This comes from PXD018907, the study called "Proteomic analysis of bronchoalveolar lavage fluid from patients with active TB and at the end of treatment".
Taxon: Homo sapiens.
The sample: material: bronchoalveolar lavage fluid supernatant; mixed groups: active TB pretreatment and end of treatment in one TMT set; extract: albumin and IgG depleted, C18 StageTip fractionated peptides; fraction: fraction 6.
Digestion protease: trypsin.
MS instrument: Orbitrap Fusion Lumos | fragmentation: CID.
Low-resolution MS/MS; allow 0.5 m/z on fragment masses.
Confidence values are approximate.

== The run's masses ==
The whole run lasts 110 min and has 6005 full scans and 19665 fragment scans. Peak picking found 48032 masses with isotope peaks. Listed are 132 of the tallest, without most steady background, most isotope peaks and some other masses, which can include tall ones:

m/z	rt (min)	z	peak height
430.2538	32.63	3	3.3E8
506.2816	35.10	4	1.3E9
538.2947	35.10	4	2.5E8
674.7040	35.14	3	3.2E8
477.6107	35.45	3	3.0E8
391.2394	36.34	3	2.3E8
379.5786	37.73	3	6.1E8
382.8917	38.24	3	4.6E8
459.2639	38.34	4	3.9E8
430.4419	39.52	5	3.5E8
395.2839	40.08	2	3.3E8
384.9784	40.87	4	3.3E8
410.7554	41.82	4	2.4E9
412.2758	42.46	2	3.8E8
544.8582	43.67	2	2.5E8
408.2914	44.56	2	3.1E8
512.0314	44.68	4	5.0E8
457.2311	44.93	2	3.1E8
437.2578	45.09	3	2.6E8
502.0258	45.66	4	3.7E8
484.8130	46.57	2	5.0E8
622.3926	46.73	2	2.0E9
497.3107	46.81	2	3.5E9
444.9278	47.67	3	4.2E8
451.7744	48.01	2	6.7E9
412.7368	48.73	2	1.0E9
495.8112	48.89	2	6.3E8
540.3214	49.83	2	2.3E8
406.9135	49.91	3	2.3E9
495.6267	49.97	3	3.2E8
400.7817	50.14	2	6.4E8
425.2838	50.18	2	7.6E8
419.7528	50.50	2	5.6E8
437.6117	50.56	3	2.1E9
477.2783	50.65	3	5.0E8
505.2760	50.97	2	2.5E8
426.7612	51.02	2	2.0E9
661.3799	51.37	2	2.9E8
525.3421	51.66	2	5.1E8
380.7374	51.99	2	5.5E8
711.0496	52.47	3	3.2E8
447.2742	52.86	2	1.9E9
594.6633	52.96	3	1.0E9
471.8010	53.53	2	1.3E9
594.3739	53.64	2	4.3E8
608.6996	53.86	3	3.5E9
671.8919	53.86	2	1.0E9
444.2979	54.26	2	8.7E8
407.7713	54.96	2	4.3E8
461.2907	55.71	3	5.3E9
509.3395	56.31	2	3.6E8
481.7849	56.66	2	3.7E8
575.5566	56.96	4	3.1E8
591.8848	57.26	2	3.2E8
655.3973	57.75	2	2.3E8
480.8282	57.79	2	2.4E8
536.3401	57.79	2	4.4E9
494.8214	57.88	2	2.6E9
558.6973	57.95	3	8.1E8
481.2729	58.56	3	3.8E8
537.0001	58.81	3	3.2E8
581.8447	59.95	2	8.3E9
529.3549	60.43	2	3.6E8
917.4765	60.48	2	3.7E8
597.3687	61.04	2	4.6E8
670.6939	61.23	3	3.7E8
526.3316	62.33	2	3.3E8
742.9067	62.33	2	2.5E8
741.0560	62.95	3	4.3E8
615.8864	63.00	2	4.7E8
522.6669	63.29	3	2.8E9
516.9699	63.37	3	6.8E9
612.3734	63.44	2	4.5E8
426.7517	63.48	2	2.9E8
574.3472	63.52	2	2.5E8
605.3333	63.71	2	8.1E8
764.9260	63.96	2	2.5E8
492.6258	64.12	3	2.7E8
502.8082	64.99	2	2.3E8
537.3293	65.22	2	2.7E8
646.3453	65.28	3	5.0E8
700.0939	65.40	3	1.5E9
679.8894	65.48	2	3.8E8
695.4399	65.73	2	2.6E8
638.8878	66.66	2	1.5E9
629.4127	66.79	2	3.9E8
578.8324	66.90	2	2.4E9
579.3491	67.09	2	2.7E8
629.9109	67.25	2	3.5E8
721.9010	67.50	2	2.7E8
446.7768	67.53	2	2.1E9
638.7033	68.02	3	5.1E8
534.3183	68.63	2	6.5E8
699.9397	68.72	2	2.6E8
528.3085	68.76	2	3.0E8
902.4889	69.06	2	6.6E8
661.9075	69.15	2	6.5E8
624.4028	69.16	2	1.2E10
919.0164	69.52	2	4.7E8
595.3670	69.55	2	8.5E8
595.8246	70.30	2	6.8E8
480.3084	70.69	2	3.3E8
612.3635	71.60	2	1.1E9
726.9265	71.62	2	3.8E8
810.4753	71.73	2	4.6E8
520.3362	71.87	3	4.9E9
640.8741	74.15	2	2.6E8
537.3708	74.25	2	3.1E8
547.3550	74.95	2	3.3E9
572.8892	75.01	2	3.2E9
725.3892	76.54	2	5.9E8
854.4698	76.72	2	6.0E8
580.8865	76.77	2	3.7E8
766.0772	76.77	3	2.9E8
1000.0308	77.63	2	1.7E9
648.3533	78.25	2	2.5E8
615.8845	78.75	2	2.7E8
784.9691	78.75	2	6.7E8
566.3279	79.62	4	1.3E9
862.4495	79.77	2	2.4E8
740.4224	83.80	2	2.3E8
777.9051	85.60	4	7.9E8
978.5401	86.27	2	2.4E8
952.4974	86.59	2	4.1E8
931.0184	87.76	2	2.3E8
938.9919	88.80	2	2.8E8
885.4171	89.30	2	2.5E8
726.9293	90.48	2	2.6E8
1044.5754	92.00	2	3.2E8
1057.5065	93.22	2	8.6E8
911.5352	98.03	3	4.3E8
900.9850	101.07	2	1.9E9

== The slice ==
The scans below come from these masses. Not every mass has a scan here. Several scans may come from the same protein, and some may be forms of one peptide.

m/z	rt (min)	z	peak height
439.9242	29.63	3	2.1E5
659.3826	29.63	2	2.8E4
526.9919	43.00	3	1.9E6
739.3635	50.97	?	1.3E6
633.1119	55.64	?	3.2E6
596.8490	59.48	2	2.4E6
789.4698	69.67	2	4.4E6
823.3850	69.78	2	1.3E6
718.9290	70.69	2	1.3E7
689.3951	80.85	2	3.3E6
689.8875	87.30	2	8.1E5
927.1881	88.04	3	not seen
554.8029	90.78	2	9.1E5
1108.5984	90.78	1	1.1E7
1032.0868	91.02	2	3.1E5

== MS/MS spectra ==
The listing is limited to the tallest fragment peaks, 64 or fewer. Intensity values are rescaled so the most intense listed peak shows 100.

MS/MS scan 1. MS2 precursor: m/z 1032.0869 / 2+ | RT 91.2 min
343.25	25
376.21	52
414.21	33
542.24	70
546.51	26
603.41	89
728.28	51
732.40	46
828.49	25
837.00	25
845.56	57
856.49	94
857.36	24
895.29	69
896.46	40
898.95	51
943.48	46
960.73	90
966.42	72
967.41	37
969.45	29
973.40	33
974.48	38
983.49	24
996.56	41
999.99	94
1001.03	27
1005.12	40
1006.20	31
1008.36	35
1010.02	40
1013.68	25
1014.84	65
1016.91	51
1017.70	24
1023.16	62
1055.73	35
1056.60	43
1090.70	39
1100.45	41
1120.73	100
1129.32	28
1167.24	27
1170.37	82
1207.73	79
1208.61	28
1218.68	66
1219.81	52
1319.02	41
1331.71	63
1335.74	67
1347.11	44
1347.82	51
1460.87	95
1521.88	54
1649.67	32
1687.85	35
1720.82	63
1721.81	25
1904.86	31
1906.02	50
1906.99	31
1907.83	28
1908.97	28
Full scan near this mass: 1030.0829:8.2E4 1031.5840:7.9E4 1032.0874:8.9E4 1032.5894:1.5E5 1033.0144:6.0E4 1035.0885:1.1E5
Top hit: (tmt)-IAQWQSFQLEGGLK(tmt) (near certain)
From: Alpha-2-macroglobulin (A2M, P01023)
Interpreted peaks:
| m/z | ion |
|---|---|
| 376.21 | y1 |
| 546.51 | y3 |
| 603.41 | y4 |
| 732.40 | y5 |
| 845.56 | y6 |
| 973.40 | y7 |
| 1120.73 | y8 |
| 1207.73 | y9 |
| 1335.74 | y10 |
| 1521.88 | y11 |
| 1720.82 | y13 |
| 343.25 | b1 |
| 414.21 | b2 |
| 542.24 | b3 |
| 856.49 | b5 |
| 943.48 | b6 |
| 1090.70 | b7 |
| 1218.68 | b8 |
| 1331.71 | b9 |
| 1460.87 | b10 |
| 1687.85 | b13 |
| 828.49 | a5 or y6-NH3 |
| 1023.16 | p-H2O++ |
| 857.36 | b5 iso1 |
| 1208.61 | y9 iso1 |
| 1219.81 | b8 iso1 |
| 1721.81 | y13 iso1 |

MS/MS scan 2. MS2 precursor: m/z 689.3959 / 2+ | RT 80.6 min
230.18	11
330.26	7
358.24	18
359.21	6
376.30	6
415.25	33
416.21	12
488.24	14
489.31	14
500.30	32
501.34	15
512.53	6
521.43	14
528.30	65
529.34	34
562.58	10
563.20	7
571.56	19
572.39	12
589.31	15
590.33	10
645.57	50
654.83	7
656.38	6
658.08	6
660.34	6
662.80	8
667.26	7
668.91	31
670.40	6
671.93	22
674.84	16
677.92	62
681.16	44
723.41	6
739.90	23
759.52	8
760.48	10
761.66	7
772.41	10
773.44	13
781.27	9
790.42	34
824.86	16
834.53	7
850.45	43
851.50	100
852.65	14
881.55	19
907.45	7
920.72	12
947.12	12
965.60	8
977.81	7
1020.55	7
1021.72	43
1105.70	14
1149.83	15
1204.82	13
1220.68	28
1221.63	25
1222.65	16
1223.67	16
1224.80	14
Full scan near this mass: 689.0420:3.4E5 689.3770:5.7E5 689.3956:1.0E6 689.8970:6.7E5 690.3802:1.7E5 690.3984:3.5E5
Top hit: (tmt)-QGIPFFGQVR (very likely)
From: Alpha-2-macroglobulin (A2M, P01023)
Interpreted peaks:
| m/z | ion |
|---|---|
| 850.45 | y7 |
| 1020.55 | y9 |
| 358.24 | b1 |
| 415.25 | b2 |
| 528.30 | b3 |
| 772.41 | b5 |
| 589.31 | y5-NH3 |
| 330.26 | a1 |
| 500.30 | a3 |
| 359.21 | b1 iso1 |
| 416.21 | b2 iso1 |

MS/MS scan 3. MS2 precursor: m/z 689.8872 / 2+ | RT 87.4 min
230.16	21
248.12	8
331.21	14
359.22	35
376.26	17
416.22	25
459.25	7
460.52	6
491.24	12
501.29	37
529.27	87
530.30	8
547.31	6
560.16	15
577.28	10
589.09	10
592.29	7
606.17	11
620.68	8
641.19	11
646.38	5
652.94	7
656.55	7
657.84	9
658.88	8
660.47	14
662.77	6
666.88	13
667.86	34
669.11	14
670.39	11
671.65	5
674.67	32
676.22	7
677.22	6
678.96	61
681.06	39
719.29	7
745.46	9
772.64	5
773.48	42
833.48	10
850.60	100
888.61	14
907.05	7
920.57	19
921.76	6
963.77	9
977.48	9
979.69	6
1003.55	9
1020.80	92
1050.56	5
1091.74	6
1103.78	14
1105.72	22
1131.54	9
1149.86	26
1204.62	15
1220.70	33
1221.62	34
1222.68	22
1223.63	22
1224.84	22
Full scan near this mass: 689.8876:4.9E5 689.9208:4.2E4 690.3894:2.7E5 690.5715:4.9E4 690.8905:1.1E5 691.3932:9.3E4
Top hit: (tmt)-Q(deam)GIPFFGQVR (near certain)
From: Alpha-2-macroglobulin (A2M, P01023)
Interpreted peaks:
| m/z | ion |
|---|---|
| 459.25 | y4 |
| 606.17 | y5 |
| 850.60 | y7 |
| 963.77 | y8 |
| 1020.80 | y9 |
| 359.22 | b1 |
| 416.22 | b2 |
| 529.27 | b3 |
| 773.48 | b5 |
| 920.57 | b6 |
| 977.48 | b7 |
| 1105.72 | b8 |
| 1204.62 | b9 |
| 833.48 | y7-NH3 |
| 1003.55 | y9-NH3 |
| 331.21 | a1 |
| 501.29 | a3 |
| 745.46 | a5 |
| 681.06 | p-H2O++ |
| 530.30 | b3 iso1 |
| 921.76 | b6 iso1 |

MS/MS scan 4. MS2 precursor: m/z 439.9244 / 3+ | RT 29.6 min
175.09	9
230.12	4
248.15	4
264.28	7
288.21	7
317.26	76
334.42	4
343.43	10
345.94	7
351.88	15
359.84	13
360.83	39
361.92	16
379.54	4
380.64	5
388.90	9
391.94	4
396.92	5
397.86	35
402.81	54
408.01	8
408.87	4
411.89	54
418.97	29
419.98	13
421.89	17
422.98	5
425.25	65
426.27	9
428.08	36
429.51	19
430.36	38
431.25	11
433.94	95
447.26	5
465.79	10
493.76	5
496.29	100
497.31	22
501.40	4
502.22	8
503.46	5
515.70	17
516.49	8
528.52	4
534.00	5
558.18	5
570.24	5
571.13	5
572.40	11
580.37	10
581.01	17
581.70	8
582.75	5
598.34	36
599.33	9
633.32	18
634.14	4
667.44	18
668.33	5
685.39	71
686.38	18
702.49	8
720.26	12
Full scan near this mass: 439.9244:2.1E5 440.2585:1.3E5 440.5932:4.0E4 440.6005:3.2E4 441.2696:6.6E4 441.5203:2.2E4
Top hit: (tmt)-SLPASHAHLR (near certain)
From: Alpha-2-macroglobulin (A2M, P01023)
Interpreted peaks:
| m/z | ion |
|---|---|
| 175.09 | y1 |
| 288.21 | y2 |
| 425.25 | y3 |
| 496.29 | y4 |
| 633.32 | y5 |
| 720.26 | y6 |
| 360.83 | y6++ |
| 501.40 | y9++ |
| 430.36 | b2 |
| 598.34 | b4 |
| 685.39 | b5 |
| 343.43 | b5++ |
| 411.89 | b6++ |
| 447.26 | b7++ |
| 515.70 | b8++ |
| 572.40 | b9++ |
| 351.88 | y6-H2O++ |
| 580.37 | b4-H2O |
| 667.44 | b5-H2O |
| 402.81 | b6-H2O++ |
| 317.26 | y5++ or b1 |
| 433.94 | p-H2O+++ |
| 426.27 | y3 iso1 |
| 431.25 | b2 iso1 |
| 497.31 | y4 iso1 |
| 599.33 | b4 iso1 |
| 634.14 | y5 iso1 |
| 668.33 | b5-H2O iso1 |
| 686.38 | b5 iso1 |

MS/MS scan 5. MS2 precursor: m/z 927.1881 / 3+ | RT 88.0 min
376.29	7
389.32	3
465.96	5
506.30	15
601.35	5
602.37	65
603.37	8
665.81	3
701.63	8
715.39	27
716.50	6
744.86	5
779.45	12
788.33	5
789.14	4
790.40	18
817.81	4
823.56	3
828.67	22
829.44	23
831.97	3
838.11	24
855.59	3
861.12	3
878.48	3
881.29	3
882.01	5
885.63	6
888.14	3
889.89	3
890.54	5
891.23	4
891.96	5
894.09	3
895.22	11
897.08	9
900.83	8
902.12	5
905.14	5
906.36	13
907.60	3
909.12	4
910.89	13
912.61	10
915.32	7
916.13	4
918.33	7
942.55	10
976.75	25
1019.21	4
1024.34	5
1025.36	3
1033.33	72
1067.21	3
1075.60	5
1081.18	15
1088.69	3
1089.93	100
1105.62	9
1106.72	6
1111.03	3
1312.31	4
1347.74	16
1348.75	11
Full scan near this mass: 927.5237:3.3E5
Top hit: (tmt)-MK(tmt)PDAELSASSVYNLLPEK(tmt) (near certain)
From: Alpha-2-macroglobulin (A2M, P01023)
Interpreted peaks:
| m/z | ion |
|---|---|
| 376.29 | y1 |
| 602.37 | y3 |
| 715.39 | y4 |
| 828.67 | y5 |
| 942.55 | y6 |
| 1105.62 | y7 |
| 889.89 | y14++ |
| 665.81 | b8++ |
| 744.86 | b10++ |
| 788.33 | b11++ |
| 838.11 | b12++ |
| 976.75 | b14++ |
| 1033.33 | b15++ |
| 1089.93 | b16++ |
| 912.61 | b4-H2O |
| 779.45 | b11-H2O++ |
| 829.44 | b12-NH3++ or b12-H2O++ |
| 910.89 | b13-H2O++ or b13-NH3++ |
| 603.37 | y3 iso1 |
| 716.50 | y4 iso1 |
| 1106.72 | y7 iso1 |

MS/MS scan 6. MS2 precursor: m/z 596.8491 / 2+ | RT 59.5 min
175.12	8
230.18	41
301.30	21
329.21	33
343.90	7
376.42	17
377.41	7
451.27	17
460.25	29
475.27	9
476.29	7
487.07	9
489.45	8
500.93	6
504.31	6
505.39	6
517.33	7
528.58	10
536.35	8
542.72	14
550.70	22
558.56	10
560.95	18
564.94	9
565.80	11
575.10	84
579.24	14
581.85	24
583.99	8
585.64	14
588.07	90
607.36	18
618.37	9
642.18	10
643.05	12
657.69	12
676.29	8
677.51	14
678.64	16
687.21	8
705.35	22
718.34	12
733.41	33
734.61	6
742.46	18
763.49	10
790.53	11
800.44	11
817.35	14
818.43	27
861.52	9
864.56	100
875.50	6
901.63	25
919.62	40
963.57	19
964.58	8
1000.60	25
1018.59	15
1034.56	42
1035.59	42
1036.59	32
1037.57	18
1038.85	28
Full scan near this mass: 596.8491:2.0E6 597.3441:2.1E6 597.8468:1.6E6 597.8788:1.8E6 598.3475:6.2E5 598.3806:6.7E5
Top hit: (tmt)-VMGTSLTVR (near certain)
From: Alpha-2-macroglobulin (A2M, P01023)
Interpreted peaks:
| m/z | ion |
|---|---|
| 175.12 | y1 |
| 676.29 | y6 |
| 733.41 | y7 |
| 864.56 | y8 |
| 329.21 | b1 |
| 460.25 | b2 |
| 517.33 | b3 |
| 618.37 | b4 |
| 705.35 | b5 |
| 818.43 | b6 |
| 919.62 | b7 |
| 1018.59 | b8 |
| 687.21 | b5-H2O |
| 800.44 | b6-H2O |
| 1000.60 | b8-H2O |
| 301.30 | a1 |
| 588.07 | p-H2O++ |
| 734.61 | y7 iso1 |

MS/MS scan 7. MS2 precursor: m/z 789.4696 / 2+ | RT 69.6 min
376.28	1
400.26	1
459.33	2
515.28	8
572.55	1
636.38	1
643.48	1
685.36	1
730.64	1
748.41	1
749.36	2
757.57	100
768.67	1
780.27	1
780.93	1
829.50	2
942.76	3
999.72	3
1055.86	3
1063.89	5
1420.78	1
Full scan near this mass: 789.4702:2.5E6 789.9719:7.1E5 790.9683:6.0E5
Top hit: (tmt)-AVDQSVLLM(ox)K(tmt) (near certain)
From: Alpha-2-macroglobulin (A2M, P01023) (or a close relative)
Interpreted peaks:
| m/z | ion |
|---|---|
| 376.28 | y1 |
| 636.38 | y3 |
| 749.36 | y4 |
| 1063.89 | y7 |
| 515.28 | b3 |
| 829.50 | b6 |
| 942.76 | b7 |
| 1055.86 | b8 |

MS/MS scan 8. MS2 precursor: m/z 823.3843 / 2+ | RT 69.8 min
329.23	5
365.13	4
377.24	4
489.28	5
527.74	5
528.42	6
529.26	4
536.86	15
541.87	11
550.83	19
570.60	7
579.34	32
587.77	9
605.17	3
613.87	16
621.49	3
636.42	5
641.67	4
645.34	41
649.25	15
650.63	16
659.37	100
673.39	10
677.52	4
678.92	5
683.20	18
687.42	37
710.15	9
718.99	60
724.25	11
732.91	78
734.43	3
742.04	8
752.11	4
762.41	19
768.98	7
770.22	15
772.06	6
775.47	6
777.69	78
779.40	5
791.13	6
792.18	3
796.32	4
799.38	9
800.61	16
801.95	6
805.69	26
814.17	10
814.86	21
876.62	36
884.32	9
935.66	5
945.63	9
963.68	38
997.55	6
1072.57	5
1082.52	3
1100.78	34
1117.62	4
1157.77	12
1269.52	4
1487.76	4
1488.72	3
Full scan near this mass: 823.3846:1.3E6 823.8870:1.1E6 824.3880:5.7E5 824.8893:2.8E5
Top hit: (tmt)-FSGQLNSHGC(cam)FY (near certain)
From: Alpha-2-macroglobulin (A2M, P01023)
Interpreted peaks:
| m/z | ion |
|---|---|
| 329.23 | y2 |
| 489.28 | y3 |
| 683.20 | y5 |
| 770.22 | y6 |
| 884.32 | y7 |
| 997.55 | y8 |
| 1269.52 | y11 |
| 377.24 | b1 |
| 649.25 | b4 |
| 762.41 | b5 |
| 876.62 | b6 |
| 963.68 | b7 |
| 1100.78 | b8 |
| 550.83 | b8++ |
| 1157.77 | b9 |
| 579.34 | b9++ |
| 659.37 | b10++ |
| 732.91 | b11++ |
| 945.63 | b7-H2O |
| 1082.52 | b8-H2O |
| 621.49 | a4 |
| 734.43 | a5 |
| 935.66 | a7 |
| 1072.57 | a8 |

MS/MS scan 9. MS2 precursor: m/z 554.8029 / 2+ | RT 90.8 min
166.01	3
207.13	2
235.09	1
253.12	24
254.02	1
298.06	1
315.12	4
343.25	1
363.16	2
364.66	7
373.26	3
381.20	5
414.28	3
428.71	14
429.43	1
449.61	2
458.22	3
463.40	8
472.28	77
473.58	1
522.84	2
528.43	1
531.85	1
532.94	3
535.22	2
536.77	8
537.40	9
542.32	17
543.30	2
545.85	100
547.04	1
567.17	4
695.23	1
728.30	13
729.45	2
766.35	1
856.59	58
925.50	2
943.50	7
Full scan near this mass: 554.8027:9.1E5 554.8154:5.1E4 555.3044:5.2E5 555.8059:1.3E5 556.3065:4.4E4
Relative to scan 1, the neutral mass is about 954.57 Da lighter. Shared peaks include scan 1's b2, b3, b5 and b6. Moved by the same mass: scan 1's y8 to 166.01 (y1 here), y9 to 253.12 (y2 here), y10 to 381.20 (y3 here), y11 to 567.17 (y4 here).
Top hit: (tmt)-IAQWQSF (near certain)
From: Alpha-2-macroglobulin (A2M, P01023)
Interpreted peaks:
| m/z | ion |
|---|---|
| 166.01 | y1 |
| 253.12 | y2 |
| 381.20 | y3 |
| 567.17 | y4 |
| 414.28 | b2 |
| 542.32 | b3 |
| 728.30 | b4 |
| 856.59 | b5 |
| 943.50 | b6 |
| 363.16 | y3-H2O |
| 925.50 | b6-H2O |
| 315.12 | a1 |
| 545.85 | p-H2O++ |
| 543.30 | b3 iso1 |
| 729.45 | b4 iso1 |

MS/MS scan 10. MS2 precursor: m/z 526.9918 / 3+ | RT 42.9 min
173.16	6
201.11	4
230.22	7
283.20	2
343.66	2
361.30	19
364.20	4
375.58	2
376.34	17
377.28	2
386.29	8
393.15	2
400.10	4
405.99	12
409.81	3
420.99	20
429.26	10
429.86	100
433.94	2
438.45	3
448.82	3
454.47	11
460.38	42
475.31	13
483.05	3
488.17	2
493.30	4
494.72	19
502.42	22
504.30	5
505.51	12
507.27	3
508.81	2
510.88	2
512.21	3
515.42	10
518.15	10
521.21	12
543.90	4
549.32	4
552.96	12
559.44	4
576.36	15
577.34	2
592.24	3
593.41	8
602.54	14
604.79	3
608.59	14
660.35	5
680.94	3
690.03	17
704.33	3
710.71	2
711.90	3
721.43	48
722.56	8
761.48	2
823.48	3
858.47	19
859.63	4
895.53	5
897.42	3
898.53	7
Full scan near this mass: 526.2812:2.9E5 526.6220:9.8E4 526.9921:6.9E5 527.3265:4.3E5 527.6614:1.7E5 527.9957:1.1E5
Top hit: SIYK(tmt)PGQTVK(tmt) (near certain)
From: Alpha-2-macroglobulin (A2M, P01023)
Interpreted peaks:
| m/z | ion |
|---|---|
| 376.34 | y1 |
| 475.31 | y2 |
| 576.36 | y3 |
| 761.48 | y5 |
| 858.47 | y6 |
| 429.86 | y6++ |
| 608.59 | y7++ |
| 405.99 | y7+++ |
| 690.03 | y8++ |
| 460.38 | y8+++ |
| 201.11 | b2 |
| 364.20 | b3 |
| 721.43 | b4 |
| 361.30 | b4++ |
| 409.81 | b5++ |
| 502.42 | b7++ |
| 552.96 | b8++ |
| 602.54 | b9++ |
| 429.26 | b6-H2O++ |
| 173.16 | a2 |
| 521.21 | p-H2O+++ |
| 377.28 | y1 iso1 |
| 577.34 | y3 iso1 |
| 722.56 | b4 iso1 |
| 859.63 | y6 iso1 |

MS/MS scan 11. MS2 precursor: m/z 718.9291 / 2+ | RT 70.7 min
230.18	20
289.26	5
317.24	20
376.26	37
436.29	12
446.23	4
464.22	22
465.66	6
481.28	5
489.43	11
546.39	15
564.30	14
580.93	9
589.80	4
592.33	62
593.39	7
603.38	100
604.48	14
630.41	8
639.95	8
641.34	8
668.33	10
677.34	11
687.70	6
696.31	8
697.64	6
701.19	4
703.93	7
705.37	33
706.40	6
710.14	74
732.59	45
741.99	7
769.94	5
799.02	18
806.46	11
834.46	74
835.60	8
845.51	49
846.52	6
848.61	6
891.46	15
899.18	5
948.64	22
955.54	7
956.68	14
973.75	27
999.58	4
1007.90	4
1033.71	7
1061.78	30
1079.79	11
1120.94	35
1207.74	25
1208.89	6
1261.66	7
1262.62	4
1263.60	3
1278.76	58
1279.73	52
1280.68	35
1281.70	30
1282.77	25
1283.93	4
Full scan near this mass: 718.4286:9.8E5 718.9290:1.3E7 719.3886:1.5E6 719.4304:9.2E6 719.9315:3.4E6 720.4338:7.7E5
Compared with scan 1, the neutral mass is about 626.32 Da lighter. Recurring here: that scan's y1, y3, y4, y5, y6 and y7. Shifted by that mass: scan 1's b6 to 317.24 (b1 here), b7 to 464.22 (b2 here), b8 to 592.33 (b3 here), b9 to 705.37 (b4 here), b10 to 834.46 (b5 here).
Top hit: (tmt)-SFQLEGGLK(tmt) (near certain)
From: Alpha-2-macroglobulin (A2M, P01023)
Interpreted peaks:
| m/z | ion |
|---|---|
| 376.26 | y1 |
| 489.43 | y2 |
| 546.39 | y3 |
| 603.38 | y4 |
| 732.59 | y5 |
| 845.51 | y6 |
| 973.75 | y7 |
| 317.24 | b1 |
| 464.22 | b2 |
| 592.33 | b3 |
| 705.37 | b4 |
| 834.46 | b5 |
| 891.46 | b6 |
| 948.64 | b7 |
| 955.54 | y7-H2O |
| 446.23 | b2-H2O |
| 289.26 | a1 |
| 436.29 | a2 |
| 564.30 | a3 |
| 806.46 | a5 |
| 710.14 | p-H2O++ |
| 593.39 | b3 iso1 |
| 604.48 | y4 iso1 |
| 706.40 | b4 iso1 |
| 835.60 | b5 iso1 |
| 846.52 | y6 iso1 |

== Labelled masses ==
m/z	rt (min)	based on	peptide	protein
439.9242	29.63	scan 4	(tmt)-SLPASHAHLR	A2M
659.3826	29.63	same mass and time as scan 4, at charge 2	(tmt)-SLPASHAHLR	A2M
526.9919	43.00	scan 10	SIYK(tmt)PGQTVK(tmt)	A2M
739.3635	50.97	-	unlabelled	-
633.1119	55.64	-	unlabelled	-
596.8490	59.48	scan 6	(tmt)-VMGTSLTVR	A2M
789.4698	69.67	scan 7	(tmt)-AVDQSVLLM(ox)K(tmt)	A2M (or a close relative)
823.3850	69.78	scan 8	(tmt)-FSGQLNSHGC(cam)FY	A2M
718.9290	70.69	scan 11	(tmt)-SFQLEGGLK(tmt)	A2M
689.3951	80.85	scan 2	(tmt)-QGIPFFGQVR	A2M
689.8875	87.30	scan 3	(tmt)-Q(deam)GIPFFGQVR	A2M
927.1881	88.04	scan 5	(tmt)-MK(tmt)PDAELSASSVYNLLPEK(tmt)	A2M
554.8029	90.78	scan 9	(tmt)-IAQWQSF	A2M
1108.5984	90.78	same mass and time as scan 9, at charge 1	(tmt)-IAQWQSF	A2M
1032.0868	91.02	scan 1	(tmt)-IAQWQSFQLEGGLK(tmt)	A2M

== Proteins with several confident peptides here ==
- Scans 1, 2, 3, 4, 5, 6, 7, 8, 9, 10 and 11: 10 peptides of Alpha-2-macroglobulin (A2M, P01023). These scans cover residues 136-145, 175-188, 290-301, 361-370, 414-422, 577-586 and 599-625 of its 1474 residues. 1 of the peptides could also come from a close relative.